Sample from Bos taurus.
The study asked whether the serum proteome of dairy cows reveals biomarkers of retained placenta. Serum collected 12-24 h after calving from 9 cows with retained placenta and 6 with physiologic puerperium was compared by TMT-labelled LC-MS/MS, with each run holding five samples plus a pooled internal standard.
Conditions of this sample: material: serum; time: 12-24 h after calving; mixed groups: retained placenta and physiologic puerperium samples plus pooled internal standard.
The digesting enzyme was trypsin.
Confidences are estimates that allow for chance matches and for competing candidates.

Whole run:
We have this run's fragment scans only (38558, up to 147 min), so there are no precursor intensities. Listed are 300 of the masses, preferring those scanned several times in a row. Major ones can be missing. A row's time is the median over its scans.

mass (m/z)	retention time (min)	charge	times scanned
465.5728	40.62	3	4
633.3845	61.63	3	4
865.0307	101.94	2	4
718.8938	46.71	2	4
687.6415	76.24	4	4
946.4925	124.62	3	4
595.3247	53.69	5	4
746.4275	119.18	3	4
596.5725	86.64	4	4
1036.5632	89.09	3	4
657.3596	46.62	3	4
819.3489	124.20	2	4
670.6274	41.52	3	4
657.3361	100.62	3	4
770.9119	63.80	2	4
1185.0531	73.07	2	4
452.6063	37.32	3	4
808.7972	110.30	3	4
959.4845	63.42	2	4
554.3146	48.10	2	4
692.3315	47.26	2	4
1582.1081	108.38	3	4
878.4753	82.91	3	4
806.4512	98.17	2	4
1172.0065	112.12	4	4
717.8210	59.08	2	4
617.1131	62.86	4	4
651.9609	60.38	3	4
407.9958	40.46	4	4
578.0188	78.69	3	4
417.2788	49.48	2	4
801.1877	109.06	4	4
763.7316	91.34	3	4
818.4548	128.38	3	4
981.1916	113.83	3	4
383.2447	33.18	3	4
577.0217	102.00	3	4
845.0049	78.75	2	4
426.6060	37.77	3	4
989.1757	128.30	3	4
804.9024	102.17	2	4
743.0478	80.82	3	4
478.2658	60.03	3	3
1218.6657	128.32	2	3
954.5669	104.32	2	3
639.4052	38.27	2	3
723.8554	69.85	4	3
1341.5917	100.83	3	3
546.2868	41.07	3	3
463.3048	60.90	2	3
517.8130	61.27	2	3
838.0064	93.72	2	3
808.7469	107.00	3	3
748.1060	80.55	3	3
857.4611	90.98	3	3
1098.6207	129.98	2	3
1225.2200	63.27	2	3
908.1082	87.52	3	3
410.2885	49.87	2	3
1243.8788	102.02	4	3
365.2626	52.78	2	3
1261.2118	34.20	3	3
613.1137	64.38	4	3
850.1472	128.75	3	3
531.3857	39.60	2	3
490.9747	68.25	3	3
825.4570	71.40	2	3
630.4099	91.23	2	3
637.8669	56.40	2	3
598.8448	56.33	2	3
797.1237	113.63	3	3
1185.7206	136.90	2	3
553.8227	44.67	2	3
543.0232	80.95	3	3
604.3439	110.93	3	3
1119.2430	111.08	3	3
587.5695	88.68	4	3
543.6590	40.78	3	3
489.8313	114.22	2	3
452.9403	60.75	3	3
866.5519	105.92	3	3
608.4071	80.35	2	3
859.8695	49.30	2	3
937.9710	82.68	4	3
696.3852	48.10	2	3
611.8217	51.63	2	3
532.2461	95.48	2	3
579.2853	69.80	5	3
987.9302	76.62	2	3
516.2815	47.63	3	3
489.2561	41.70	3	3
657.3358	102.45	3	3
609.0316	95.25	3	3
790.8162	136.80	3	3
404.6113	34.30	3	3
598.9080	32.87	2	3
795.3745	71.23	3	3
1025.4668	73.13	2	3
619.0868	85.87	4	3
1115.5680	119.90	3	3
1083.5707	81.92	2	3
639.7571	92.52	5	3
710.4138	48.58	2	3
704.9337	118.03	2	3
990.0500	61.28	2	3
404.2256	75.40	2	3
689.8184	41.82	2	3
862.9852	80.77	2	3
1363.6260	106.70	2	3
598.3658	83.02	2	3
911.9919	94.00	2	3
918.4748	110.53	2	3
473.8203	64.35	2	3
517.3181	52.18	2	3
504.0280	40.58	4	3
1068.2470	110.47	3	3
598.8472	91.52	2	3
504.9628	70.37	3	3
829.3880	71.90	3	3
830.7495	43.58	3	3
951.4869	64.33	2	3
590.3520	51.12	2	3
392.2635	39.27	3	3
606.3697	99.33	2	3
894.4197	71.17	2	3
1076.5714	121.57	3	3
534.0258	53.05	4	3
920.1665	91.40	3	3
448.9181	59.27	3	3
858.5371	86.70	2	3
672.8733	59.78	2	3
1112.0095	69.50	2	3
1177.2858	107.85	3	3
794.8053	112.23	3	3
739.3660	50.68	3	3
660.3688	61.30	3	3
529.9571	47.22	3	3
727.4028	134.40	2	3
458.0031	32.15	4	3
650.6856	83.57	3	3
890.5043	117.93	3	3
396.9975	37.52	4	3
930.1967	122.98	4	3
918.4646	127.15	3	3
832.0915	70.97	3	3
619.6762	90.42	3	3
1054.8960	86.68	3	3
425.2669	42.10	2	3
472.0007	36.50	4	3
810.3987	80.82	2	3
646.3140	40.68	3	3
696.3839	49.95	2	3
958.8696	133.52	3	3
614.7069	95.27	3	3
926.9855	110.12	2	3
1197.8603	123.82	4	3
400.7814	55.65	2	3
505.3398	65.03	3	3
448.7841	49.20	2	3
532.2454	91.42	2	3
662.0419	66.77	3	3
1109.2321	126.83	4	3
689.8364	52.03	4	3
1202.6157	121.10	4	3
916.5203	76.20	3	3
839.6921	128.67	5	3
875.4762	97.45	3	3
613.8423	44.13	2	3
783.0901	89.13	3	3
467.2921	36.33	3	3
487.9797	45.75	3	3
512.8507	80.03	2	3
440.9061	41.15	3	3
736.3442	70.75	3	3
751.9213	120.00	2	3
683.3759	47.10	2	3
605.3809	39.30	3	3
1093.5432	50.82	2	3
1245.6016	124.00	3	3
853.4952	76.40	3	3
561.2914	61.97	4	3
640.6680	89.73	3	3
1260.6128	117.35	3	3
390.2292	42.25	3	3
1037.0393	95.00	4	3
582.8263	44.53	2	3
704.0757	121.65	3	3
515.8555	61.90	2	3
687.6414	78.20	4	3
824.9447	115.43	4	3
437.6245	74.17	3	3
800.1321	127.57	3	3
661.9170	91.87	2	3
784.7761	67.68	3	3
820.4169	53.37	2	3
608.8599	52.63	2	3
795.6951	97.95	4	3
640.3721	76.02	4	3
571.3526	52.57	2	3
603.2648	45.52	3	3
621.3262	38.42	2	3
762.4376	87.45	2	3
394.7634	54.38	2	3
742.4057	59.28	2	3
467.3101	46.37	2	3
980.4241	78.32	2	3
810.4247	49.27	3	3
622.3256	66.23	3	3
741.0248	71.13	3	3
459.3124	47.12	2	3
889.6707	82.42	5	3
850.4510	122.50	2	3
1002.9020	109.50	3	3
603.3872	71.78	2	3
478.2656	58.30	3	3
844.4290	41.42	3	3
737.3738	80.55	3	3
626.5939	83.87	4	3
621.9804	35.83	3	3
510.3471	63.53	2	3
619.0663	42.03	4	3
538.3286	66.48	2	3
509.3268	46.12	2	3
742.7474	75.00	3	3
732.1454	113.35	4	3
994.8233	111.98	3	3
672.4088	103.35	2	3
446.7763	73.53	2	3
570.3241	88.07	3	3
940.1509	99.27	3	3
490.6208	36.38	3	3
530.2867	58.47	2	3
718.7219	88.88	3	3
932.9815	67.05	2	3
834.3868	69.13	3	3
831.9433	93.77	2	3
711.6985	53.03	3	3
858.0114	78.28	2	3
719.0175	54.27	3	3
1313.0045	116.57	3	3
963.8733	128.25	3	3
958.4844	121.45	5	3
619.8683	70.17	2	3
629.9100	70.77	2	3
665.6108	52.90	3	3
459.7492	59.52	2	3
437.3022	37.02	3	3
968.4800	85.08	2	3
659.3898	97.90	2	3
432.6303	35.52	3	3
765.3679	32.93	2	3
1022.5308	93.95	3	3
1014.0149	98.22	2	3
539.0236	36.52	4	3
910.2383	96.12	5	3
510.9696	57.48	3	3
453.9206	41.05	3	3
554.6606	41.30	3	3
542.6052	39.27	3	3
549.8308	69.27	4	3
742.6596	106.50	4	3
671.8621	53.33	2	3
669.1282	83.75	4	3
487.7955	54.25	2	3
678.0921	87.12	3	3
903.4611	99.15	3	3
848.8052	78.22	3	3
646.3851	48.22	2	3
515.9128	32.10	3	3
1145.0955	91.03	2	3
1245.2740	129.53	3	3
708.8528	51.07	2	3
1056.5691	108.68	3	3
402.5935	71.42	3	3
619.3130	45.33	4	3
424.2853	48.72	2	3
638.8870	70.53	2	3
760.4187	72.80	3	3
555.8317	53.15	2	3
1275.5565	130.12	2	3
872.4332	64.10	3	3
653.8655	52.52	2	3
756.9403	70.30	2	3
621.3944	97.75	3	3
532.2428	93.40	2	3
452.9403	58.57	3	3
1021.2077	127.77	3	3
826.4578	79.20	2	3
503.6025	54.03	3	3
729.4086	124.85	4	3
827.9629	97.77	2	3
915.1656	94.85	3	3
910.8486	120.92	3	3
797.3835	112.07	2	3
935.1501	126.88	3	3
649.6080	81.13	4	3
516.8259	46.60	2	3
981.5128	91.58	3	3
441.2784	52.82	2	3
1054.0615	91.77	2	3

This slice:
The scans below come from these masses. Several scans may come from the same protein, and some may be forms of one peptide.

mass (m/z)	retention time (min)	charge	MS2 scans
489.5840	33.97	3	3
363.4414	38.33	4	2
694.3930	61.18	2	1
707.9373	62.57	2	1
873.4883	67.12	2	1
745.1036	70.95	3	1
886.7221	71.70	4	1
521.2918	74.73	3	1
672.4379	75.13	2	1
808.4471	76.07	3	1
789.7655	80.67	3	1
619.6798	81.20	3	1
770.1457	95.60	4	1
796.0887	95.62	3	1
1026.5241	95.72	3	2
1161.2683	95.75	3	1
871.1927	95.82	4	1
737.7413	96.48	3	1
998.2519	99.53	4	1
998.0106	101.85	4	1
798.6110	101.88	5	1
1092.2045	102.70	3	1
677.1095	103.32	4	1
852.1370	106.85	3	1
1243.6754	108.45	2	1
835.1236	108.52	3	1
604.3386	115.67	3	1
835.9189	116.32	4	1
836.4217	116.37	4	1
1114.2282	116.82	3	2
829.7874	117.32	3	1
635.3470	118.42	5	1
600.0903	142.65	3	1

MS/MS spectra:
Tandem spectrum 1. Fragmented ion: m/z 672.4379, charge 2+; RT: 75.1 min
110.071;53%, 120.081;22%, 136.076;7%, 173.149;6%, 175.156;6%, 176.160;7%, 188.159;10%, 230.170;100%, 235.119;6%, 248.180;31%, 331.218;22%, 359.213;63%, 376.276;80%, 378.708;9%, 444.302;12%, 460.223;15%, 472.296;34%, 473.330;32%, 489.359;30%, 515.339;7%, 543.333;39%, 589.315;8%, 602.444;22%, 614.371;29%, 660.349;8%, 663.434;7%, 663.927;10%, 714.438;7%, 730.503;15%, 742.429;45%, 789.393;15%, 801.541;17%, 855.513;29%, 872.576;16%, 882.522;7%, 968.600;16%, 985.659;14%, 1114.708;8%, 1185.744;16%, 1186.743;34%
Peptide matches:
1. [+229.1629]-ELAAQLIK[+229.1629] (0.99)
Source protein: Inter-alpha-trypsin inhibitor heavy chain H1 (ITIH1, Q0VCM5)
Identified fragments: {"cleaved tag": 230.170, "a1": 331.218, "b1": 359.213, "y1": 376.276, "a2": 444.302, "b2": 472.296, "y2": 489.359, "a3": 515.339, "b3": 543.333, "y3": 602.444, "b4": 614.371, "prec-H2O^2+": 663.434, "prec-NH3^2+": 663.927, "a5": 714.438, "y4": 730.503, "b5": 742.429, "y5": 801.541, "b6": 855.513, "y6": 872.576, "b7": 968.600, "y7": 985.659}

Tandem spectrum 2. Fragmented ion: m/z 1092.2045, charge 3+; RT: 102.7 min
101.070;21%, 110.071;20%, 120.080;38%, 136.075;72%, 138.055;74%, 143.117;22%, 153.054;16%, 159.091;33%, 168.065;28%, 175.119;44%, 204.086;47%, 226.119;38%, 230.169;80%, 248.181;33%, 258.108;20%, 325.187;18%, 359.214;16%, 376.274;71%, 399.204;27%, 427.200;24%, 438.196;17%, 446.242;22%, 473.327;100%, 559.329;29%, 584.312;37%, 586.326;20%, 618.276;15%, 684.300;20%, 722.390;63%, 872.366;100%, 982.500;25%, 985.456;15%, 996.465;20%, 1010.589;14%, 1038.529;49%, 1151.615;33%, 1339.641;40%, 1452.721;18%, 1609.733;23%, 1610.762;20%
Peptide matches:
1. [+229.1629]-ESIYPYLEDIPDPQVNWIPC[+57.0215]NNPDR at M+1 (0.90)
Source protein: Pantetheinase (VNN1, Q58CQ9)
Identified fragments: {"immonium Q": 101.070, "immonium Y": 136.075, "immonium W": 159.091, "y1": 175.119, "cleaved tag": 230.169, "int PQV": 325.187, "b1": 359.214, "int PDPQ": 438.196, "b2": 446.242, "b3": 559.329, "int PYLED": 618.276, "y11-NH3^2+": 684.300, "b4": 722.390, "y7": 872.366, "b6": 982.500, "y8": 985.456, "b9": 1339.641, "b10": 1452.721, "y13": 1609.733}

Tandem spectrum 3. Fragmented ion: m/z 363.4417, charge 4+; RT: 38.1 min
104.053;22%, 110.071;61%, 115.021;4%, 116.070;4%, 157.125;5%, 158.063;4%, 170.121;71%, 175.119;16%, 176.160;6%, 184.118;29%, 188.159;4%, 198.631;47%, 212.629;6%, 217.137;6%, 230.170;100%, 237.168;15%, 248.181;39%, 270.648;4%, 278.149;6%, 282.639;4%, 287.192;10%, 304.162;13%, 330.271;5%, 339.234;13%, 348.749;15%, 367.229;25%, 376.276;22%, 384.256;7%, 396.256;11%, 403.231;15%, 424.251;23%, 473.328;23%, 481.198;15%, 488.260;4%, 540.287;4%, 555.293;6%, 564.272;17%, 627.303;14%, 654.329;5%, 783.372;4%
Peptide matches:
1. [+229.1629]-GHMLENHVER (0.99)
Source protein: Inter-alpha-trypsin inhibitor heavy chain H1 (ITIH1, Q0VCM5)
Identified fragments: {"immonium M": 104.053, "immonium H": 110.071, "y1": 175.119, "b2^2+": 212.629, "cleaved tag": 230.170, "y4^2+": 270.648, "b3^2+": 278.149, "b1": 287.192, "y2": 304.162, "a2": 396.256, "y3": 403.231, "b2": 424.251, "y4": 540.287, "b3": 555.293, "y5": 654.329, "y6": 783.372}

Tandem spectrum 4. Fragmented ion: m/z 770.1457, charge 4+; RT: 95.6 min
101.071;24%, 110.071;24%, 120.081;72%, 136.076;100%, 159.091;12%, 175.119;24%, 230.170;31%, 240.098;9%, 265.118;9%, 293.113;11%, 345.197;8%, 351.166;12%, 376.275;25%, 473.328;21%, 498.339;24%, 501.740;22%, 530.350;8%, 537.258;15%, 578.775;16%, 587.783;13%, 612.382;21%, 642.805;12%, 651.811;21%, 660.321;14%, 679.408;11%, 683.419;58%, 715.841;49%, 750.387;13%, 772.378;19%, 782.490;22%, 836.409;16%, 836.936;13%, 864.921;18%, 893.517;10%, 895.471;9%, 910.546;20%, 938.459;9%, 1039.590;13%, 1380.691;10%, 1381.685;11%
Peptide matches:
1. [+229.1629]-IYEDHDATQQLQGFYEQVANPLLR (0.99)
Source protein: Inter-alpha-trypsin inhibitor heavy chain H1 (ITIH1, Q0VCM5)
Identified fragments: {"immonium Q": 101.071, "immonium H": 110.071, "immonium F": 120.081, "immonium Y": 136.076, "y1": 175.119, "cleaved tag": 230.170, "int YE-CO": 265.118, "int YE": 293.113, "y4": 498.339, "b6^2+": 501.740, "b7^2+": 537.258, "b8-H2O^2+": 578.775, "b8^2+": 587.783, "y5": 612.382, "b9-H2O^2+": 642.805, "b9^2+": 651.811, "y6": 683.419, "b10^2+": 715.841, "b4": 750.387, "b11^2+": 772.378, "y7": 782.490, "b12^2+": 836.409, "b13^2+": 864.921, "y8-NH3": 893.517, "y8": 910.546, "b14^2+": 938.459, "y9": 1039.590}

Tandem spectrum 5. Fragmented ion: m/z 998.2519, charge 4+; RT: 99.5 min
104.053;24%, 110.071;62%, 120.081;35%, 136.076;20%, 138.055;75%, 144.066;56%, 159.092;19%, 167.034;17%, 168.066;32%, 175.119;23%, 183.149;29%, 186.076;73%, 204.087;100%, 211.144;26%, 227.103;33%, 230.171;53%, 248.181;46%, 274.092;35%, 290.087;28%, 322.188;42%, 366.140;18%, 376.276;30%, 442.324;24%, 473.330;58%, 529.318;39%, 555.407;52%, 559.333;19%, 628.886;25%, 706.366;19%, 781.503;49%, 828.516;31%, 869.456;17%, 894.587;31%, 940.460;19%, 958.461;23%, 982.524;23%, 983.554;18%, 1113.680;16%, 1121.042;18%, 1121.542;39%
Peptide matches:
1. [+229.1629]-VTYDVNRDDAC[+57.0215]DLLVAN[+0.9840]NYFAHFFAPQNLK[+229.1629] (0.15)
2. [+229.1629]-VTYDVNRDDAC[+57.0215]DLLVANN[+0.9840]YFAHFFAPQNLK[+229.1629] (0.10)
Source protein: Inter-alpha-trypsin inhibitor heavy chain H1 (ITIH1, Q0VCM5), if the peptide is right
Identified fragments, assuming the first: {"immonium H": 110.071, "immonium F": 120.081, "immonium Y": 136.076, "cleaved tag": 230.171, "y1": 376.276, "y5": 828.516, "b14^2+": 940.460}

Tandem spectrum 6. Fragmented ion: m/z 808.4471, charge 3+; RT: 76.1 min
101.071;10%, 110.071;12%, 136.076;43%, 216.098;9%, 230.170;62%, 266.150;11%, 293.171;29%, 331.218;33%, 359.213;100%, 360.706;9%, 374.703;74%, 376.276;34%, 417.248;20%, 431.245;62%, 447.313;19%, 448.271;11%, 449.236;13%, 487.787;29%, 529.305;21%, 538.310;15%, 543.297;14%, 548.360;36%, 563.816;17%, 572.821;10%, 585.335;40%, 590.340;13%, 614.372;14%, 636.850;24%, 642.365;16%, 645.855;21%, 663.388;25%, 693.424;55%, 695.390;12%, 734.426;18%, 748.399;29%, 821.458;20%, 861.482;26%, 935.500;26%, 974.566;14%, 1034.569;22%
Peptide matches:
1. [+229.1629]-FAHYIITSQVVNSADTAK[+229.1629] (0.99)
Source protein: Inter-alpha-trypsin inhibitor heavy chain H1 (ITIH1, Q0VCM5)
Identified fragments: {"immonium Q": 101.071, "immonium H": 110.071, "immonium Y": 136.076, "int SQ": 216.098, "cleaved tag": 230.170, "b3^2+": 293.171, "b4^2+": 374.703, "y1": 376.276, "b5^2+": 431.245, "y2": 447.313, "b2": 448.271, "b6^2+": 487.787, "b7-H2O^2+": 529.305, "b7^2+": 538.310, "y3": 548.360, "b8-H2O^2+": 572.821, "b3": 585.335, "b9-H2O^2+": 636.850, "b9^2+": 645.855, "y4": 663.388, "b10^2+": 695.390, "y5": 734.426, "b4": 748.399, "y6": 821.458, "b5": 861.482, "y7": 935.500, "b6": 974.566, "y8": 1034.569}

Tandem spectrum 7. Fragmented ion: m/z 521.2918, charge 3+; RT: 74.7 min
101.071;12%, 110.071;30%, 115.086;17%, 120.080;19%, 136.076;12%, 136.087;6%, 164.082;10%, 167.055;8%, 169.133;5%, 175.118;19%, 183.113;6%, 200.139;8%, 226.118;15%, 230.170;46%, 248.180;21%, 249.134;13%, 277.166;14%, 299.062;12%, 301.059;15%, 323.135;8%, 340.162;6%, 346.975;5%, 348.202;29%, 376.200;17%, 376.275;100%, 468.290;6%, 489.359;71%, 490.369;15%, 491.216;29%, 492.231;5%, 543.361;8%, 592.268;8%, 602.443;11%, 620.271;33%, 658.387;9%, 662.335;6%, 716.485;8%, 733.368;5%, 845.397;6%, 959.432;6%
Peptide matches:
1. [+229.1629]-M[+15.9949]AVDAAVDGVVIR at M+1 (0.75)
Source protein: Inter-alpha-trypsin inhibitor heavy chain H1 (ITIH1, Q0VCM5), if the peptide is right
Identified fragments: {"y1": 175.118, "cleaved tag": 230.170, "y5": 543.361, "y6": 658.387, "b4": 662.335, "b5": 733.368}

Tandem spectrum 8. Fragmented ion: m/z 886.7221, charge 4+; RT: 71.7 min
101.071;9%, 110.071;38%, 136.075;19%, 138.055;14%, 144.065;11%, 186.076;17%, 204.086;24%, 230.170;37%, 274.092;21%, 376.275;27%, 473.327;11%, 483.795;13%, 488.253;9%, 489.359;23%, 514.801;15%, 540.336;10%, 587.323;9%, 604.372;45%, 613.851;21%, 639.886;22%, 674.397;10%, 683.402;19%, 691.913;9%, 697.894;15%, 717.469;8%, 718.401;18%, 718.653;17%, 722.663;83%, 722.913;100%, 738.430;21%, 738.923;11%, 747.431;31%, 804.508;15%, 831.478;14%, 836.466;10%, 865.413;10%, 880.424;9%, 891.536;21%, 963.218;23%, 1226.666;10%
Peptide matches:
1. [+229.1629]-K[+229.1629]TFMLQASQPAPTHSSLDIK[+229.1629] plus O-linked sugar of composition HexNAc1Hex1NeuAc1 (+656.228 Da), site not determined (0.90)
Source protein: Inter-alpha-trypsin inhibitor heavy chain H1 (ITIH1, Q0VCM5)
Identified fragments: {"immonium Q": 101.071, "immonium H": 110.071, "HexNAc fragment": 138.055, "HexNAc fragment": 144.065, "HexNAc-H2O": 186.076, "HexNAc": 204.086, "cleaved tag": 230.170, "NeuAc-H2O": 274.092, "y1": 376.275, "b4^2+": 483.795, "y2": 489.359, "y7^2+": 514.801, "b5^2+": 540.336, "b6^2+": 604.372, "y9^2+": 613.851, "b7^2+": 639.886, "b8-H2O^2+": 674.397, "b8^2+": 683.402, "y11^2+": 697.894, "y4": 717.469, "Y0^4+": 722.663, "Y0^4+ iso1": 722.913, "b9-H2O^2+": 738.430, "b9-NH3^2+": 738.923, "b9^2+": 747.431, "y5": 804.508, "b11^2+": 831.478, "y6": 891.536, "Y0^3+": 963.218}

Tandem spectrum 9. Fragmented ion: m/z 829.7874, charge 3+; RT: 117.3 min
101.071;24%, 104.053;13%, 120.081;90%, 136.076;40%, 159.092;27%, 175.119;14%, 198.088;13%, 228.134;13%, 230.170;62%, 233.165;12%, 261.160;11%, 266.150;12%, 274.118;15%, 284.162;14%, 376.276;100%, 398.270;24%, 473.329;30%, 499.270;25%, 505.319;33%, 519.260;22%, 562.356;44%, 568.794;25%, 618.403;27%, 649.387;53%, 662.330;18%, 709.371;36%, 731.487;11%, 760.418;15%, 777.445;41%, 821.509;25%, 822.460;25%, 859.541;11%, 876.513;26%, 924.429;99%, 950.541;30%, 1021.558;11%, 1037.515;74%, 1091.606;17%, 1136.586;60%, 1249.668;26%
Peptide matches:
1. [+229.1629]-PGDYFDLVLFGSAVQSWK[+229.1629] (0.99)
Source protein: Inter-alpha-trypsin inhibitor heavy chain H1 (ITIH1, Q0VCM5)
Identified fragments: {"immonium Q": 101.071, "immonium F": 120.081, "immonium Y": 136.076, "immonium W": 159.092, "int VQ": 228.134, "cleaved tag": 230.170, "int LF-CO": 233.165, "int LF": 261.160, "int SW": 274.118, "y1": 376.276, "b3": 499.270, "y2": 562.356, "y3": 649.387, "b4": 662.330, "y4-NH3": 760.418, "y4": 777.445, "y5": 876.513, "b6": 924.429, "b7": 1037.515, "y8": 1091.606, "b8": 1136.586, "b9": 1249.668}

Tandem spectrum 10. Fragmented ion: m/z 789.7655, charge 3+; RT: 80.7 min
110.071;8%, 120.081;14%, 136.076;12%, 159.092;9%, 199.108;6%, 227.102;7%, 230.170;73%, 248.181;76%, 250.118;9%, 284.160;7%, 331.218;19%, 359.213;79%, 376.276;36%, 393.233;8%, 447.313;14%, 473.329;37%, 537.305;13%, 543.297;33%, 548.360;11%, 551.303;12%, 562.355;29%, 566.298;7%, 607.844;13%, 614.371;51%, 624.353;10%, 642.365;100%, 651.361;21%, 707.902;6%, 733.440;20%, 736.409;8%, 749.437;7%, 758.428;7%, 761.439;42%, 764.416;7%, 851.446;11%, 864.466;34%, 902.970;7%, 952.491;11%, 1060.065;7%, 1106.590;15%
Peptide matches:
1. [+229.1629]-SSVTFDC[+57.0215]SLGPEVANVPK[+229.1629] at M+2 (0.40)
2. [+229.1629]-ESK[+229.1629]WLDMLNNWDK[+229.1629] at M+1 (0.05)
Source protein: Polymeric immunoglobulin receptor (PIGR, P81265), if the peptide is right
Identified fragments, assuming the first: {"immonium F": 120.081, "cleaved tag": 230.170, "y1": 376.276, "y2": 473.329}

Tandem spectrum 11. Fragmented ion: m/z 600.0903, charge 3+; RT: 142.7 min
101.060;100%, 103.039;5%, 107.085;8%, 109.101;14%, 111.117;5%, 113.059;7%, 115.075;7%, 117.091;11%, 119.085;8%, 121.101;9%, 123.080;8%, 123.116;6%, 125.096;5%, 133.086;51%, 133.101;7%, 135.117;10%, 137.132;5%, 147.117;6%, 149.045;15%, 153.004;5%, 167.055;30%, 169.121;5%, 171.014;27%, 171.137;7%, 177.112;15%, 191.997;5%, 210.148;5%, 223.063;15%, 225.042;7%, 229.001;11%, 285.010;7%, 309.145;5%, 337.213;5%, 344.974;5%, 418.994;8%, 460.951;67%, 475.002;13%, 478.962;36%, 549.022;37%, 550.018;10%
Peptide matches: no reliable match

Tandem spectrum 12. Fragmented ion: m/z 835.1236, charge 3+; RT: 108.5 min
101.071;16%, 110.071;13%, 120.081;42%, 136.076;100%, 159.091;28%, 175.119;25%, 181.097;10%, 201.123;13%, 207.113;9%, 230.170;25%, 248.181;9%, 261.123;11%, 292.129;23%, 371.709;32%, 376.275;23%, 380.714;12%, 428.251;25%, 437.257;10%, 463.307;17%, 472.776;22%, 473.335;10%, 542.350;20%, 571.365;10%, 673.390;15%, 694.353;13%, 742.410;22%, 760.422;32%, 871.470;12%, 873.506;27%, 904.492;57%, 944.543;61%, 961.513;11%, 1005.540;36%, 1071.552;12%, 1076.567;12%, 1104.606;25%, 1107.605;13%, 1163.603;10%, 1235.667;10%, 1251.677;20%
Peptide matches:
1. [+229.1629]-ALQMSLAYQFVTP[+15.9949]LTSMTVR at M+1 (0.60)
2. [+229.1629]-ALQMSLAYQFVTPLTSM[+15.9949]TVR at M+1 (0.25)
Source protein: Inter-alpha-trypsin inhibitor heavy chain H1 (ITIH1, Q0VCM5)
Identified fragments, assuming the first: {"immonium Q": 101.071, "immonium F": 120.081, "immonium Y": 136.076, "y1": 175.119, "int SL": 201.123, "cleaved tag": 230.170, "int YQ": 292.129, "b3": 542.350, "b4": 673.390, "y6": 694.353, "b5-H2O": 742.410, "b5": 760.422, "b6": 873.506, "b7": 944.543, "b8": 1107.605, "b9": 1235.667}

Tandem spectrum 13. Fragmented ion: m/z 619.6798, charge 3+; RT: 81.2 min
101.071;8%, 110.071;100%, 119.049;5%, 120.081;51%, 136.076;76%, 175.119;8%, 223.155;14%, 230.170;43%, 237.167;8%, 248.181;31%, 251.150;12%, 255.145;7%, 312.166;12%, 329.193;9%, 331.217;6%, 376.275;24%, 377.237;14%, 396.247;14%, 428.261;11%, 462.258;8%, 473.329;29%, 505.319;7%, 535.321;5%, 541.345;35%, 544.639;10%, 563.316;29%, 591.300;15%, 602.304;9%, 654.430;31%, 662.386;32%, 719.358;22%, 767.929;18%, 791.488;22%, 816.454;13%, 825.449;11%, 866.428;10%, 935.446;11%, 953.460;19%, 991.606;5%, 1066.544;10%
Peptide matches:
1. [+229.1629]-TMEQFSIHIIVGPR (0.99)
Source protein: Inter-alpha-trypsin inhibitor heavy chain H1 (ITIH1, Q0VCM5)
Identified fragments: {"immonium Q": 101.071, "immonium H": 110.071, "immonium F": 120.081, "y1": 175.119, "int IH-CO": 223.155, "cleaved tag": 230.170, "int IH": 251.150, "y2-NH3": 255.145, "y3-NH3": 312.166, "y3": 329.193, "b1": 331.217, "y7^2+": 396.247, "y4": 428.261, "b2": 462.258, "y5": 541.345, "b3": 591.300, "b8^2+": 602.304, "y6": 654.430, "b4": 719.358, "y7": 791.488, "b5": 866.428, "b6-H2O": 935.446, "b6": 953.460, "y9": 991.606, "b7": 1066.544}

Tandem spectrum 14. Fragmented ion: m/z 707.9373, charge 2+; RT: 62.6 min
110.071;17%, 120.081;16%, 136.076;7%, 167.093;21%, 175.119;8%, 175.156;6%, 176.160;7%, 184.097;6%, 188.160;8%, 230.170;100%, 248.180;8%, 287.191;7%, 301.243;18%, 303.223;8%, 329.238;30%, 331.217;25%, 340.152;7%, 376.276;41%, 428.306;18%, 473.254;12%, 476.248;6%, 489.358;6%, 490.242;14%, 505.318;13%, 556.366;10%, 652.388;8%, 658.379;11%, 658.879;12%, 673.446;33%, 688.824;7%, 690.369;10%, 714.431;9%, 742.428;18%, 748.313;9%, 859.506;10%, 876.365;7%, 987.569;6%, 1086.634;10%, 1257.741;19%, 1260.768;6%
Peptide matches:
1. [+229.1629]-VVQGEPSLK[+229.1629] (0.99)
Source protein: Polymeric immunoglobulin receptor (PIGR, P81265)
Identified fragments: {"cleaved tag": 230.170, "a1": 301.243, "b1": 329.238, "y1": 376.276, "b2": 428.306, "y2": 489.358, "b3": 556.366, "y4": 673.446, "a5": 714.431, "b5": 742.428, "y6": 859.506, "y7": 987.569, "y8": 1086.634}

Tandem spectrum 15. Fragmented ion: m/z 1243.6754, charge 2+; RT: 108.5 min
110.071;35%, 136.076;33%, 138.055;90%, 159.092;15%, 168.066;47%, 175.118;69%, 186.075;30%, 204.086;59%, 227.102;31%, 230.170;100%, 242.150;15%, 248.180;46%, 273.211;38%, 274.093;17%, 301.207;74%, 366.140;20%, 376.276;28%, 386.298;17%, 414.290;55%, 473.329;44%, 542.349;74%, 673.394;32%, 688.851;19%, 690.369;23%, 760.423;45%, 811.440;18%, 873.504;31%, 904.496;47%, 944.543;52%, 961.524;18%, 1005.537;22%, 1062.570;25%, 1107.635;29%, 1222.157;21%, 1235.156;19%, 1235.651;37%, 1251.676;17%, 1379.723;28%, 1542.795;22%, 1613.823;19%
Peptide matches:
1. [+229.1629]-ALQMSLAYQFVTPLTSMTVR (0.99)
Source protein: Inter-alpha-trypsin inhibitor heavy chain H1 (ITIH1, Q0VCM5)
Identified fragments: {"immonium Y": 136.076, "y1": 175.118, "cleaved tag": 230.170, "int LQ": 242.150, "a1": 273.211, "b1": 301.207, "a2": 386.298, "b2": 414.290, "b3": 542.349, "b4": 673.394, "y12^2+": 690.369, "b5": 760.423, "b6": 873.504, "y8": 904.496, "b7": 944.543, "y9": 1005.537, "prec-NH3^2+": 1235.156, "b9": 1235.651, "y11": 1251.676, "y12": 1379.723, "y13": 1542.795, "y14": 1613.823}

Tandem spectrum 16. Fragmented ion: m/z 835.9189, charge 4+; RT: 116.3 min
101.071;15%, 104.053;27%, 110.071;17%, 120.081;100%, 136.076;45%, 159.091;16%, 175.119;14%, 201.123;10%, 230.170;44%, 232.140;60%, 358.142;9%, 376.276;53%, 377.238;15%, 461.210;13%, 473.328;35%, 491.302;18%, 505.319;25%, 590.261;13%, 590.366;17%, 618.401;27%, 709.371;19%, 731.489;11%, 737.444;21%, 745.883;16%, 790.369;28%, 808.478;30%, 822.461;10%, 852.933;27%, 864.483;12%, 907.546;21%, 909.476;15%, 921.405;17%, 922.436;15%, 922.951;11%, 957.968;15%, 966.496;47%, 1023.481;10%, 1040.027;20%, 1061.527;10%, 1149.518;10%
Peptide matches:
1. [+229.1629]-FPLYNLGFGHDVDLNFLEVMSLENN[+0.9840]GR (0.98)
Source protein: Inter-alpha-trypsin inhibitor heavy chain H1 (ITIH1, Q0VCM5)
Identified fragments: {"immonium M": 104.053, "immonium H": 110.071, "immonium F": 120.081, "immonium Y": 136.076, "y1": 175.119, "int SL": 201.123, "cleaved tag": 230.170, "y2": 232.140, "b1": 377.238, "y4": 461.210, "b11^2+": 745.883, "y7": 790.369, "b13^2+": 852.933, "b5": 864.483, "b14^2+": 909.476, "y8": 921.405, "b15^2+": 966.496, "b16^2+": 1040.027, "y10": 1149.518}

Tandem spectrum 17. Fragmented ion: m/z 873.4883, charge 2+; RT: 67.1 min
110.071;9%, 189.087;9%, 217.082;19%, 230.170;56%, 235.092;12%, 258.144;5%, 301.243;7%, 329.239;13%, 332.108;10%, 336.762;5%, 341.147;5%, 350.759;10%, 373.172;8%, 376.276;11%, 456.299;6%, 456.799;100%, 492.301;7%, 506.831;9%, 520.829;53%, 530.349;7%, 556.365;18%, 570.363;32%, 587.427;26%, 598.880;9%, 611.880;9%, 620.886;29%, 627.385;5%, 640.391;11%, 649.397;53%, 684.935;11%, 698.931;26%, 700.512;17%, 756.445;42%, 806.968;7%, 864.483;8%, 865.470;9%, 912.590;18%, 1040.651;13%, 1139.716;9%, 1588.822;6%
Peptide matches:
1. [+229.1629]-K[+229.1629]LPDQVTGVDTD (0.99)
Source protein: Inter-alpha-trypsin inhibitor heavy chain H1 (ITIH1, Q0VCM5)
Identified fragments: {"y2-H2O": 217.082, "cleaved tag": 230.170, "y2": 235.092, "int VTG": 258.144, "y3-H2O": 332.108, "int PDQ": 341.147, "int TGVD": 373.172, "b6^2+": 570.363, "b1": 587.427, "b7-H2O^2+": 611.880, "b7^2+": 620.886, "b8-H2O^2+": 640.391, "b8^2+": 649.397, "b9^2+": 698.931, "b2": 700.512, "b10^2+": 756.445, "b11^2+": 806.968, "prec-H2O^2+": 864.483, "b4": 912.590, "b5": 1040.651, "b6": 1139.716}

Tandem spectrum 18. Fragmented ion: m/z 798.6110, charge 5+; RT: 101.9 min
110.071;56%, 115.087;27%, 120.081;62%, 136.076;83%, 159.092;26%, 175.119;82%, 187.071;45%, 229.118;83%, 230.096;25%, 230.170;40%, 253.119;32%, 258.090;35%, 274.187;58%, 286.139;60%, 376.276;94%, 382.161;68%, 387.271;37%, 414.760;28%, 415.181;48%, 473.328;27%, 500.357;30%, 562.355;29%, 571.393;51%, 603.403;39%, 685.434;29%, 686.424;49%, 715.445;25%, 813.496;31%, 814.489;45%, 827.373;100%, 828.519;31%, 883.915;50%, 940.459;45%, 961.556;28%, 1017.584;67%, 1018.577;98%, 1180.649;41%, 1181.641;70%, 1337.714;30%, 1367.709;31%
Peptide matches:
1. [+229.1629]-VTYDVNRDDAC[+57.0215]DLLVANNYFAHFFAPQNLK[+229.1629] (0.60)
Source protein: Inter-alpha-trypsin inhibitor heavy chain H1 (ITIH1, Q0VCM5), if the peptide is right
Identified fragments: {"immonium H": 110.071, "immonium F": 120.081, "immonium Y": 136.076, "cleaved tag": 230.170, "y1": 376.276, "y5^2+": 414.760, "y3": 603.403, "b12^2+": 827.373, "y5": 828.519, "b13^2+": 883.915, "b14^2+": 940.459}

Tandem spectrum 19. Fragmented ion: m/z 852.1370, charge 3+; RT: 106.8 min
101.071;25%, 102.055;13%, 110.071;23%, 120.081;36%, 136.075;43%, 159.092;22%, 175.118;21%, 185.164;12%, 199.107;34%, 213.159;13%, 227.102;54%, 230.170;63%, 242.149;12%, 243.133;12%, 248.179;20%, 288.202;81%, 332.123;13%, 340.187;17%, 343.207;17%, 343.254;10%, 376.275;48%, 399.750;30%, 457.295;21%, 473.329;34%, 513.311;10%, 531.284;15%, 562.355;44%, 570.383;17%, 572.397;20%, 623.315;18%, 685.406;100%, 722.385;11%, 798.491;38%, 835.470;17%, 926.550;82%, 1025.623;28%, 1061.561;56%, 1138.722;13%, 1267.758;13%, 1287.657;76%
Peptide matches:
1. [+229.1629]-INIDLQVLEPEPELVYGDLR (0.99)
Source protein: Polymeric immunoglobulin receptor (PIGR, P81265)
Identified fragments: {"immonium Q": 101.071, "immonium E": 102.055, "immonium Y": 136.075, "y1": 175.118, "int VL-CO": 185.164, "int EP-CO": 199.107, "int VL": 213.159, "int EP": 227.102, "cleaved tag": 230.170, "int LQ": 242.149, "int LE": 243.133, "y2": 288.202, "int LEP": 340.187, "b1": 343.254, "b2": 457.295, "y9^2+": 531.284, "b3": 570.383, "y5": 623.315, "b4": 685.406, "y6": 722.385, "b5": 798.491, "y7": 835.470, "b6": 926.550, "b7": 1025.623, "y9": 1061.561, "b9": 1267.758, "y11": 1287.657}

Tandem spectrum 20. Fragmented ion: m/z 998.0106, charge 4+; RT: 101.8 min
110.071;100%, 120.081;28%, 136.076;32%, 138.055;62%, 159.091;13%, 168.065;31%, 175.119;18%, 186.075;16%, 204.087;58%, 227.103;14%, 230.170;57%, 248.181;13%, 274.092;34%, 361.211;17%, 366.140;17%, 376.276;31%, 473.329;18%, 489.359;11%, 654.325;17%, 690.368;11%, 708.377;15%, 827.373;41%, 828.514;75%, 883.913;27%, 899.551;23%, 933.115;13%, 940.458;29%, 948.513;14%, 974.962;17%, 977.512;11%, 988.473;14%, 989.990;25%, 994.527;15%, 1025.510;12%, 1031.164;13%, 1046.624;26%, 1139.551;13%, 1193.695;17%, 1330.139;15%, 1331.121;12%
Peptide matches:
1. [+229.1629]-VTYDVNRDDAC[+57.0215]DLLVANNYFAHFFAPQNLK[+229.1629] (0.99)
Source protein: Inter-alpha-trypsin inhibitor heavy chain H1 (ITIH1, Q0VCM5)
Identified fragments: {"immonium H": 110.071, "immonium F": 120.081, "immonium Y": 136.076, "cleaved tag": 230.170, "y1": 376.276, "y2": 489.359, "b9^2+": 654.325, "b4-H2O": 690.368, "b4": 708.377, "b12^2+": 827.373, "y5": 828.514, "b13^2+": 883.913, "y6": 899.551, "b14^2+": 940.458, "b15^2+": 989.990, "b16^2+": 1025.510, "y7": 1046.624, "b18^2+": 1139.551, "y8": 1193.695, "b21^2+": 1330.139}

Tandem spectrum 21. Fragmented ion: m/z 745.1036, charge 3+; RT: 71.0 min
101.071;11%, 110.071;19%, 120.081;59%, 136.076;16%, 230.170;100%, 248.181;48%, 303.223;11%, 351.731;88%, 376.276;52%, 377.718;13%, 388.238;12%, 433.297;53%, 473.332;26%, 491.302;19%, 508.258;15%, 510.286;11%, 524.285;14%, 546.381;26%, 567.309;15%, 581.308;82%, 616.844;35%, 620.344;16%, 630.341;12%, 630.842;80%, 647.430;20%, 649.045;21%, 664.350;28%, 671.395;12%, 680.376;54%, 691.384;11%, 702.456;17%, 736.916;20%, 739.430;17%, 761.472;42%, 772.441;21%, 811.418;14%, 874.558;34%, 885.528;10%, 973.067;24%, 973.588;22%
Peptide matches:
1. [+229.1629]-K[+229.1629]N[+0.9840]GGAC[+57.0215]NVVINTLGK[+229.1629] (0.99)
Source protein: Polymeric immunoglobulin receptor (PIGR, P81265)
Identified fragments: {"cleaved tag": 230.170, "b2^2+": 351.731, "y1": 376.276, "y2": 433.297, "b6^2+": 524.285, "y3": 546.381, "b7^2+": 581.308, "b8^2+": 630.842, "y4": 647.430, "b9^2+": 680.376, "b2": 702.456, "b10^2+": 736.916, "prec-NH3^3+": 739.430, "y5": 761.472, "y6": 874.558}

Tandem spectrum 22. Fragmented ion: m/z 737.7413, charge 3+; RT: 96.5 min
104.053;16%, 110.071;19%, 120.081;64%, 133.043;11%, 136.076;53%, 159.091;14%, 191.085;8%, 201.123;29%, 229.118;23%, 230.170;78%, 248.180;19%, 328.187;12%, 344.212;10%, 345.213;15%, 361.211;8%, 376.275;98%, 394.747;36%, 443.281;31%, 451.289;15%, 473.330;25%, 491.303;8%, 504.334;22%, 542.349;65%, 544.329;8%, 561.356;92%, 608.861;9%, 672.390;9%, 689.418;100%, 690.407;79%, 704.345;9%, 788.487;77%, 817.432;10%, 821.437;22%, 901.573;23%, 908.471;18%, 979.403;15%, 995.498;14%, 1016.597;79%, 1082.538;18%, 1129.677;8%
Peptide matches:
1. [+229.1629]-NVVFVIDISSSMEGQK[+229.1629] (0.99)
Source protein: Inter-alpha-trypsin inhibitor heavy chain H1 (ITIH1, Q0VCM5)
Identified fragments: {"immonium M": 104.053, "immonium F": 120.081, "int IS": 201.123, "int ID": 229.118, "cleaved tag": 230.170, "int VID": 328.187, "b1": 344.212, "y1": 376.275, "b2": 443.281, "y2": 504.334, "b3": 542.349, "y3-NH3": 544.329, "y3": 561.356, "b4-NH3": 672.390, "b4": 689.418, "b5": 788.487, "y5": 821.437, "b6": 901.573, "y6": 908.471, "y7": 995.498, "b7": 1016.597, "y8": 1082.538, "b8": 1129.677}

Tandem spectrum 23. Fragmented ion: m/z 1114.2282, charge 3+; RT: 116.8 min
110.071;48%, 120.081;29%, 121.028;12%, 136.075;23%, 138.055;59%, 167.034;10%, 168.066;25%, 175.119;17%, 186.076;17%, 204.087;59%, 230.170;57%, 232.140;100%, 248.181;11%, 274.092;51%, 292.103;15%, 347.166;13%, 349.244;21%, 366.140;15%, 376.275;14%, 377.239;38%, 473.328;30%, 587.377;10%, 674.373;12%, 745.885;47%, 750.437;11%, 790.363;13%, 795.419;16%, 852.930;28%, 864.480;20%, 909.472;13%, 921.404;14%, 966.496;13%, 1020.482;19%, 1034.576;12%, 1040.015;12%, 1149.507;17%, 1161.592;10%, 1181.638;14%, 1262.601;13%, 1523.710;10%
The same neutral mass as scan 16, at another charge. The peaks in common include scan 16's b14^2+, b15^2+, b16^2+, y1, y2, y7, y8 and y10.
Peptide matches:
1. [+229.1629]-FPLYNLGFGHDVDLNFLEVMSLENN[+0.9840]GR (0.99)
Source protein: Inter-alpha-trypsin inhibitor heavy chain H1 (ITIH1, Q0VCM5)
Identified fragments: {"immonium H": 110.071, "immonium F": 120.081, "immonium Y": 136.075, "y1": 175.119, "cleaved tag": 230.170, "y2": 232.140, "y3": 347.166, "a1": 349.244, "b1": 377.239, "b3": 587.377, "b11^2+": 745.885, "b4": 750.437, "y7": 790.363, "b12^2+": 795.419, "b13^2+": 852.930, "b5": 864.480, "b14^2+": 909.472, "y8": 921.404, "b15^2+": 966.496, "y9": 1020.482, "b7": 1034.576, "b16^2+": 1040.015, "y10": 1149.507, "b8": 1181.638, "y11": 1262.601, "y13": 1523.710}

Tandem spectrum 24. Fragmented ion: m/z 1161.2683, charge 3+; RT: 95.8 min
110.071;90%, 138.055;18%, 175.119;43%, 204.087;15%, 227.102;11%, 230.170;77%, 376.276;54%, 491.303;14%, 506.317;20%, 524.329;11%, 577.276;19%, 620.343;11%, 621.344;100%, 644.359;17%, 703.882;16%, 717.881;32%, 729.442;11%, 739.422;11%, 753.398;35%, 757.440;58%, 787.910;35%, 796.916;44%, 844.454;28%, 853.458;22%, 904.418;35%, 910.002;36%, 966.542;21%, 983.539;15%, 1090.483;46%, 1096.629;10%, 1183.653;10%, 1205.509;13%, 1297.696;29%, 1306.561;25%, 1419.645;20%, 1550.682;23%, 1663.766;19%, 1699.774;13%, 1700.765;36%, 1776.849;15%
Peptide matches:
1. [+229.1629]-AQQSLPELSNHASILIMLTDGEPTEGVMDR (0.90)
Source protein: Inter-alpha-trypsin inhibitor heavy chain H1 (ITIH1, Q0VCM5)
Identified fragments: {"immonium H": 110.071, "y1": 175.119, "int PE": 227.102, "cleaved tag": 230.170, "y5": 577.276, "b4": 644.359, "b11^2+": 717.881, "a5": 729.442, "b12^2+": 753.398, "b5": 757.440, "b13-H2O^2+": 787.910, "b13^2+": 796.916, "b14-H2O^2+": 844.454, "b14^2+": 853.458, "y8": 904.418, "b15^2+": 910.002, "b16^2+": 966.542, "b7": 983.539, "y10": 1090.483, "b8": 1096.629, "b9": 1183.653, "y11": 1205.509, "b10": 1297.696, "y12": 1306.561, "y13": 1419.645, "y14": 1550.682, "y15": 1663.766, "y16": 1776.849}

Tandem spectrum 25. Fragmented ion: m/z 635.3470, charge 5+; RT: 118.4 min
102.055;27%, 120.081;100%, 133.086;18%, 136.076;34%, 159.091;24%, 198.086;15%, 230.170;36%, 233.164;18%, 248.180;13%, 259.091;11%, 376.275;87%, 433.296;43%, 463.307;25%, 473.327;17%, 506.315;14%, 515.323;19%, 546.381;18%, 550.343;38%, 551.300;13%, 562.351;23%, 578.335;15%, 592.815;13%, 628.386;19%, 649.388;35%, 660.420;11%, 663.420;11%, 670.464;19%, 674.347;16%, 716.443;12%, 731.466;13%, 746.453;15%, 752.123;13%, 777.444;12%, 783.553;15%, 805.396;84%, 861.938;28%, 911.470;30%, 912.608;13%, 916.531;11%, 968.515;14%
Relative to scan 9, this peptide measures about 685.36 Da heavier. The peaks in common include scan 9's y1, y2, y3 and y4.
Peptide matches:
1. [+229.1629]-ILGDMRPGDYFDLVLFGSAVQSWK[+229.1629] (0.90)
Source protein: Inter-alpha-trypsin inhibitor heavy chain H1 (ITIH1, Q0VCM5)
Identified fragments: {"immonium F": 120.081, "immonium Y": 136.076, "immonium W": 159.091, "cleaved tag": 230.170, "y1": 376.275, "y2": 562.351, "b9^2+": 592.815, "b4": 628.386, "y3": 649.388, "b10^2+": 674.347, "y4": 777.444, "b12^2+": 805.396, "b13^2+": 861.938, "b14^2+": 911.470}

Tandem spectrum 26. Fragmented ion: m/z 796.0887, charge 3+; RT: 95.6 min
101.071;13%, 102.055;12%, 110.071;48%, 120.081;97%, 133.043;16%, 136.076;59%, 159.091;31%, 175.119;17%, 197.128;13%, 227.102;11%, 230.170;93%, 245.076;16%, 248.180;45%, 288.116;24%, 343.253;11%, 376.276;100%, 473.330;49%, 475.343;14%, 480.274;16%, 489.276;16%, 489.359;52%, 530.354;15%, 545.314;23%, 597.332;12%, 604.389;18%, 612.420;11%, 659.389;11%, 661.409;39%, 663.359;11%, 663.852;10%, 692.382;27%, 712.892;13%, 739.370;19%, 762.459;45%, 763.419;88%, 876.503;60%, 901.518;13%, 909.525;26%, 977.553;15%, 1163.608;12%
Peptide matches:
1. [+229.1629]-ISDFAITADENAFTGDIK[+229.1629] (0.99)
Source protein: Inter-alpha-trypsin inhibitor heavy chain H1 (ITIH1, Q0VCM5)
Identified fragments: {"immonium E": 102.055, "immonium F": 120.081, "cleaved tag": 230.170, "int DE": 245.076, "b1": 343.253, "y1": 376.276, "y2": 489.359, "b3": 545.314, "y3": 604.389, "y4": 661.409, "b4": 692.382, "y5": 762.459, "b5": 763.419, "b6": 876.503, "y6": 909.525, "b7": 977.553, "b9": 1163.608}

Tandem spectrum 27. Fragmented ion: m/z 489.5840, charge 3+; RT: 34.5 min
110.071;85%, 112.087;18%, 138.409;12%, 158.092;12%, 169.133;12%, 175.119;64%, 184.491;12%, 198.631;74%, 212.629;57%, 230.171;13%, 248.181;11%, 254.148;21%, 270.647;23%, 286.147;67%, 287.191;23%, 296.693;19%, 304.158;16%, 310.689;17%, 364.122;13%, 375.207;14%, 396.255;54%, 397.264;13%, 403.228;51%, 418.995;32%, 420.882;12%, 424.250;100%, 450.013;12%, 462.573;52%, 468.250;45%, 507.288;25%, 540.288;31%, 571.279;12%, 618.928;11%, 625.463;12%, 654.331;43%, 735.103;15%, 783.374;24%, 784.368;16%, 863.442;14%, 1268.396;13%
Against scan 3, this peptide measures about 15.99 Da heavier. Shared peaks include that scan's b2^2+, y1, y2, y3, y4, y4^2+, y5 and y6. Shifted by that mass, divided by the ion's charge: scan 3's b3^2+ to 286.147.
Peptide matches:
1. [+229.1629]-GHM[+15.9949]LENHVER (0.99)
Source protein: Inter-alpha-trypsin inhibitor heavy chain H1 (ITIH1, Q0VCM5)
Identified fragments: {"immonium H": 110.071, "immonium R-NH3": 112.087, "y1-NH3": 158.092, "y1": 175.119, "b2^2+": 212.629, "cleaved tag": 230.171, "y4^2+": 270.647, "b3^2+": 286.147, "b1": 287.191, "y2": 304.158, "a2": 396.255, "y3": 403.228, "b2": 424.250, "prec-CH4SO^3+": 468.250, "b3-CH4SO": 507.288, "y4": 540.288, "y5": 654.331, "y6": 783.374}

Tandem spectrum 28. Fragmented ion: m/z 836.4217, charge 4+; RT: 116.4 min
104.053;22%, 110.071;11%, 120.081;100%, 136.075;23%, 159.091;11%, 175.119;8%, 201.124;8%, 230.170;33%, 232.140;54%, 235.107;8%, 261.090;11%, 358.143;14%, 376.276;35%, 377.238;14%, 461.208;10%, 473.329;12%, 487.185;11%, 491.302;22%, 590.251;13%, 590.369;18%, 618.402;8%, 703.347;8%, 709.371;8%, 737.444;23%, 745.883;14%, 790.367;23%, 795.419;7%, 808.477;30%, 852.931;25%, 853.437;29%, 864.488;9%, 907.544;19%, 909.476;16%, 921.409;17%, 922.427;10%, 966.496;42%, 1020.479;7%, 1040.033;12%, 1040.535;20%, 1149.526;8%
Peptide matches:
1. [+229.1629]-FPLYNLGFGHDVDLNFLEVMSLENN[+0.9840]GR at M+2 (0.90)
Source protein: Inter-alpha-trypsin inhibitor heavy chain H1 (ITIH1, Q0VCM5)
Identified fragments: {"immonium M": 104.053, "immonium H": 110.071, "immonium F": 120.081, "immonium Y": 136.075, "y1": 175.119, "int SL": 201.124, "cleaved tag": 230.170, "y2": 232.140, "b1": 377.238, "y4": 461.208, "y5": 590.251, "y6": 703.347, "b11^2+": 745.883, "y7": 790.367, "b12^2+": 795.419, "b13^2+": 852.931, "b13^2+ iso1": 853.437, "b5": 864.488, "b14^2+": 909.476, "y8": 921.409, "b15^2+": 966.496, "y9": 1020.479, "b16^2+": 1040.033, "b16^2+ iso1": 1040.535, "y10": 1149.526}

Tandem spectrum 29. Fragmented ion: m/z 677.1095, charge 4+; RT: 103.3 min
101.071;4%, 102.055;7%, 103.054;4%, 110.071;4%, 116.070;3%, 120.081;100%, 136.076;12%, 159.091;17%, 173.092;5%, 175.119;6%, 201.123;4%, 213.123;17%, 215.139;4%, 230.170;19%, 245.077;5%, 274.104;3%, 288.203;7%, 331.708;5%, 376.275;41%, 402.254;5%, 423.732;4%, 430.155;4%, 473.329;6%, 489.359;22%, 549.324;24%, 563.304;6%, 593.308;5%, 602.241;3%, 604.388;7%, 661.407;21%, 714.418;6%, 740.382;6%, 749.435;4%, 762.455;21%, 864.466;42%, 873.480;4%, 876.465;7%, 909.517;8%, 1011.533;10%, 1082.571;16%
Against scan 26, the neutral mass is about 319.16 Da heavier. Shared peaks include that scan's y1, y2, y3, y4, y5 and y6. Shifted by that mass: that scan's b3 to 864.466 (b6 here), b4 to 1011.533 (b7 here), b5 to 1082.571 (b8 here).
Peptide matches:
1. [+229.1629]-TAFISDFAITADENAFTGDIK[+229.1629] (0.99)
Source protein: Inter-alpha-trypsin inhibitor heavy chain H1 (ITIH1, Q0VCM5)
Identified fragments: {"immonium E": 102.055, "immonium F": 120.081, "int TA": 173.092, "int IS": 201.123, "int IT": 215.139, "cleaved tag": 230.170, "int DE": 245.077, "int TGD": 274.104, "y1": 376.275, "b2": 402.254, "int ADEN": 430.155, "y2": 489.359, "b3": 549.324, "y3": 604.388, "y4": 661.407, "b5": 749.435, "y5": 762.455, "b6": 864.466, "y6": 909.517, "b7": 1011.533, "b8": 1082.571}

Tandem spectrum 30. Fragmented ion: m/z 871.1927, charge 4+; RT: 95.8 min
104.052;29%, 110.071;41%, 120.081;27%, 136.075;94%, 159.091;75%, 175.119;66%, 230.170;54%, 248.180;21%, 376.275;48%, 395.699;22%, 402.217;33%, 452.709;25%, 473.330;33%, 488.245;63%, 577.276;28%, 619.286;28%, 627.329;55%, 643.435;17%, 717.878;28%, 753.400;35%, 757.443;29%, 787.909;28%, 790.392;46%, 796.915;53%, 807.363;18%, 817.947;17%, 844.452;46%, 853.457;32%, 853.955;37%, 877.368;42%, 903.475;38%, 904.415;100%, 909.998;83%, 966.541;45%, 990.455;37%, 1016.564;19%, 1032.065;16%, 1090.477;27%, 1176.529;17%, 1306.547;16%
Same neutral mass as scan 24, at another charge and at about the same time. The peaks in common include scan 24's b14^2+, b15^2+, b16^2+, y1, y5, y8, y10 and y12.
Peptide matches:
1. [+229.1629]-AQQSLPELSNHASILIMLTDGEPTEGVMDR (0.90)
Source protein: Inter-alpha-trypsin inhibitor heavy chain H1 (ITIH1, Q0VCM5)
Identified fragments: {"immonium M": 104.052, "immonium H": 110.071, "y1": 175.119, "cleaved tag": 230.170, "y8^2+": 452.709, "y5": 577.276, "b4-NH3": 627.329, "b11^2+": 717.878, "b12^2+": 753.400, "b5": 757.443, "b13-H2O^2+": 787.909, "b13^2+": 796.915, "y7": 807.363, "b14-H2O^2+": 844.452, "b14^2+": 853.457, "b14^2+ iso1": 853.955, "y8": 904.415, "b15^2+": 909.998, "b16^2+": 966.541, "b17^2+": 1032.065, "y10": 1090.477, "y12": 1306.547}

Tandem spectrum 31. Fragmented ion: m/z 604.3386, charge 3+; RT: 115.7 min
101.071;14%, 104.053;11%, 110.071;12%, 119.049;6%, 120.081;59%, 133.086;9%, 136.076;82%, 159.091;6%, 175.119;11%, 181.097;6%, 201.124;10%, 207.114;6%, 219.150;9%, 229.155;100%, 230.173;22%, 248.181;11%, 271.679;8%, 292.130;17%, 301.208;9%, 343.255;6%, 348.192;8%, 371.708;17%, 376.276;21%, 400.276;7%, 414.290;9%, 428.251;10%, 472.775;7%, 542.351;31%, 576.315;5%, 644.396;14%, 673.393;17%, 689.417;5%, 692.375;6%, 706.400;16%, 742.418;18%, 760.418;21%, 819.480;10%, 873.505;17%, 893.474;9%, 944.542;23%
Relative to scan 15, the neutral mass is about 675.34 Da lighter. The peaks in common include scan 15's b1, b2, b3, b4, b5, b6 and b7. Moved by the same mass: scan 15's y8 to 229.155 (y2 here).
Peptide matches:
1. [+229.1629]-ALQMSLAYQFVTPL (0.99)
Source protein: Inter-alpha-trypsin inhibitor heavy chain H1 (ITIH1, Q0VCM5)
Identified fragments: {"immonium Q": 101.071, "immonium M": 104.053, "immonium F": 120.081, "immonium Y": 136.076, "int SL": 201.124, "y2": 229.155, "int YQ": 292.130, "b1": 301.208, "int LAY": 348.192, "b2": 414.290, "b3": 542.351, "b4": 673.393, "b5-H2O": 742.418, "b5": 760.418, "b6": 873.505, "b7": 944.542}

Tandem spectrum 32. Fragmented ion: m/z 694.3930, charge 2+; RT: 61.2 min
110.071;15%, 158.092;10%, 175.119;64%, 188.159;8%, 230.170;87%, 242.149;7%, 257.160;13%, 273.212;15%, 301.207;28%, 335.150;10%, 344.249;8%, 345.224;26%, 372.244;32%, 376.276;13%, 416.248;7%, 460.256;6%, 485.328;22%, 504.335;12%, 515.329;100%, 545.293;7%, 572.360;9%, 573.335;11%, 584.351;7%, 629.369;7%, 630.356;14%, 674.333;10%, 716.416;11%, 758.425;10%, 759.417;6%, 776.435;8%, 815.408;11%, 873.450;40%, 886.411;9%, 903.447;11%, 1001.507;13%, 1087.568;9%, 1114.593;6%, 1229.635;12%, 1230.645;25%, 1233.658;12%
Peptide matches:
1. [+229.1629]-AAISGEN[+0.9840]AGLVR (0.99)
Source protein: Inter-alpha-trypsin inhibitor heavy chain H1 (ITIH1, Q0VCM5)
Identified fragments: {"y1-NH3": 158.092, "y1": 175.119, "cleaved tag": 230.170, "int AGL": 242.149, "y2-NH3": 257.160, "a1": 273.212, "b1": 301.207, "a2": 344.249, "b2": 372.244, "b3": 485.328, "y5": 515.329, "b4": 572.360, "y6": 630.356, "b6": 758.425, "b7": 873.450, "y9": 903.447, "b9": 1001.507, "y11": 1087.568, "b10": 1114.593}

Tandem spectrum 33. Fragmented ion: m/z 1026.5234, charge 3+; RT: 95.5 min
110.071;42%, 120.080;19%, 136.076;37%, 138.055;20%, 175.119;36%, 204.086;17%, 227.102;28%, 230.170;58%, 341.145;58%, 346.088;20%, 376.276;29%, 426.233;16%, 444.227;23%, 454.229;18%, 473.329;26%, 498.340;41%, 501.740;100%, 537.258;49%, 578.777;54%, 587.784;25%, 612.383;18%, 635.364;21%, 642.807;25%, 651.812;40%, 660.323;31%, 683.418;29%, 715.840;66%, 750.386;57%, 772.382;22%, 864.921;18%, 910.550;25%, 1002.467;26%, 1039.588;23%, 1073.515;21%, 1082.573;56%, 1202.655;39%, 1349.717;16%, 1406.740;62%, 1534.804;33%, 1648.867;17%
Same neutral mass as scan 4, in a different charge state and at about the same time. Recurring here: scan 4's b11^2+, b13^2+, y1, y4, y5, y6, y8 and y9.
Peptide matches:
1. [+229.1629]-IYEDHDATQQLQGFYEQVANPLLR (0.99)
Source protein: Inter-alpha-trypsin inhibitor heavy chain H1 (ITIH1, Q0VCM5)
Identified fragments: {"immonium H": 110.071, "immonium F": 120.080, "immonium Y": 136.076, "y1": 175.119, "cleaved tag": 230.170, "b5^2+": 444.227, "y4": 498.340, "b6^2+": 501.740, "b7^2+": 537.258, "b8-H2O^2+": 578.777, "b8^2+": 587.784, "y5": 612.383, "b3": 635.364, "b9-H2O^2+": 642.807, "b9^2+": 651.812, "y6": 683.418, "b10^2+": 715.840, "b4": 750.386, "b11^2+": 772.382, "b13^2+": 864.921, "y8": 910.550, "b6": 1002.467, "y9": 1039.588, "b7": 1073.515, "y10": 1202.655, "y11": 1349.717, "y12": 1406.740, "y13": 1534.804}

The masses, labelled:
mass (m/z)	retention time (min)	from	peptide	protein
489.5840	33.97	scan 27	[+229.1629]-GHM[+15.9949]LENHVER	ITIH1
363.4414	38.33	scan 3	[+229.1629]-GHMLENHVER	ITIH1
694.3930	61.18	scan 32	[+229.1629]-AAISGEN[+0.9840]AGLVR	ITIH1
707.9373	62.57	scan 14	[+229.1629]-VVQGEPSLK[+229.1629]	PIGR
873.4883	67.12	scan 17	[+229.1629]-K[+229.1629]LPDQVTGVDTD	ITIH1
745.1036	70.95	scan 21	[+229.1629]-K[+229.1629]N[+0.9840]GGAC[+57.0215]NVVINTLGK[+229.1629]	PIGR
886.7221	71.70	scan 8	[+229.1629]-K[+229.1629]TFMLQASQPAPTHSSLDIK[+229.1629] with O-linked sugar of composition HexNAc1Hex1NeuAc1 (+656.228 Da); the site is not settled	ITIH1
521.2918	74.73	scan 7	[+229.1629]-M[+15.9949]AVDAAVDGVVIR at M+1 (uncertain)	ITIH1, if the peptide is right
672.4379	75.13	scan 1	[+229.1629]-ELAAQLIK[+229.1629]	ITIH1
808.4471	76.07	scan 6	[+229.1629]-FAHYIITSQVVNSADTAK[+229.1629]	ITIH1
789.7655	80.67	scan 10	[+229.1629]-SSVTFDC[+57.0215]SLGPEVANVPK[+229.1629] at M+2 (only a guess)	PIGR, if the peptide is right
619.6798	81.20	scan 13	[+229.1629]-TMEQFSIHIIVGPR	ITIH1
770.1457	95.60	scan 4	[+229.1629]-IYEDHDATQQLQGFYEQVANPLLR	ITIH1
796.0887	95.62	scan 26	[+229.1629]-ISDFAITADENAFTGDIK[+229.1629]	ITIH1
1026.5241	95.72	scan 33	[+229.1629]-IYEDHDATQQLQGFYEQVANPLLR	ITIH1
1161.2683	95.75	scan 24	[+229.1629]-AQQSLPELSNHASILIMLTDGEPTEGVMDR	ITIH1
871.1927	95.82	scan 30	[+229.1629]-AQQSLPELSNHASILIMLTDGEPTEGVMDR	ITIH1
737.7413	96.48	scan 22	[+229.1629]-NVVFVIDISSSMEGQK[+229.1629]	ITIH1
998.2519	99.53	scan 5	[+229.1629]-VTYDVNRDDAC[+57.0215]DLLVAN[+0.9840]NYFAHFFAPQNLK[+229.1629] (only a guess)	ITIH1, if the peptide is right
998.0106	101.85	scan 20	[+229.1629]-VTYDVNRDDAC[+57.0215]DLLVANNYFAHFFAPQNLK[+229.1629]	ITIH1
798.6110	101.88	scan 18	[+229.1629]-VTYDVNRDDAC[+57.0215]DLLVANNYFAHFFAPQNLK[+229.1629] (uncertain)	ITIH1, if the peptide is right
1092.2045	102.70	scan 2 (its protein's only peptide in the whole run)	[+229.1629]-ESIYPYLEDIPDPQVNWIPC[+57.0215]NNPDR at M+1	VNN1 (rests on one peptide)
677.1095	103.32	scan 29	[+229.1629]-TAFISDFAITADENAFTGDIK[+229.1629]	ITIH1
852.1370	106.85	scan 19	[+229.1629]-INIDLQVLEPEPELVYGDLR	PIGR
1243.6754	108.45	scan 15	[+229.1629]-ALQMSLAYQFVTPLTSMTVR	ITIH1
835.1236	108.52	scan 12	[+229.1629]-ALQMSLAYQFVTP[+15.9949]LTSMTVR at M+1 (site uncertain)	ITIH1
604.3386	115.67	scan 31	[+229.1629]-ALQMSLAYQFVTPL	ITIH1
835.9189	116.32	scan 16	[+229.1629]-FPLYNLGFGHDVDLNFLEVMSLENN[+0.9840]GR	ITIH1
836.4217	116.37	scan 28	[+229.1629]-FPLYNLGFGHDVDLNFLEVMSLENN[+0.9840]GR at M+2	ITIH1
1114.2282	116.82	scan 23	[+229.1629]-FPLYNLGFGHDVDLNFLEVMSLENN[+0.9840]GR	ITIH1
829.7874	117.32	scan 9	[+229.1629]-PGDYFDLVLFGSAVQSWK[+229.1629]	ITIH1
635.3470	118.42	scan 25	[+229.1629]-ILGDMRPGDYFDLVLFGSAVQSWK[+229.1629]	ITIH1
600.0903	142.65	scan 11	unknown	-

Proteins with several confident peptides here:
- Scans 1, 3, 4, 6, 8, 9, 12, 13, 15, 16, 17, 20, 22, 23, 24, 25, 26, 27, 28, 29, 30, 31, 32 and 33: 18 peptides of Inter-alpha-trypsin inhibitor heavy chain H1 (ITIH1, Q0VCM5). These scans cover residues 61-78, 89-109, 121-132, 137-150, 210-217, 253-282, 287-302, 313-336, 379-408, 423-449, 453-476, 550-559, 588-607 and 636-667 of its 906 residues. Scans 5, 7 and 18 may belong here too.
- Scans 14, 19 and 21: 3 peptides of Polymeric immunoglobulin receptor (PIGR, P81265). These scans cover residues 231-250, 274-288 and 456-464 of its 757 residues. Scan 10 may belong here too.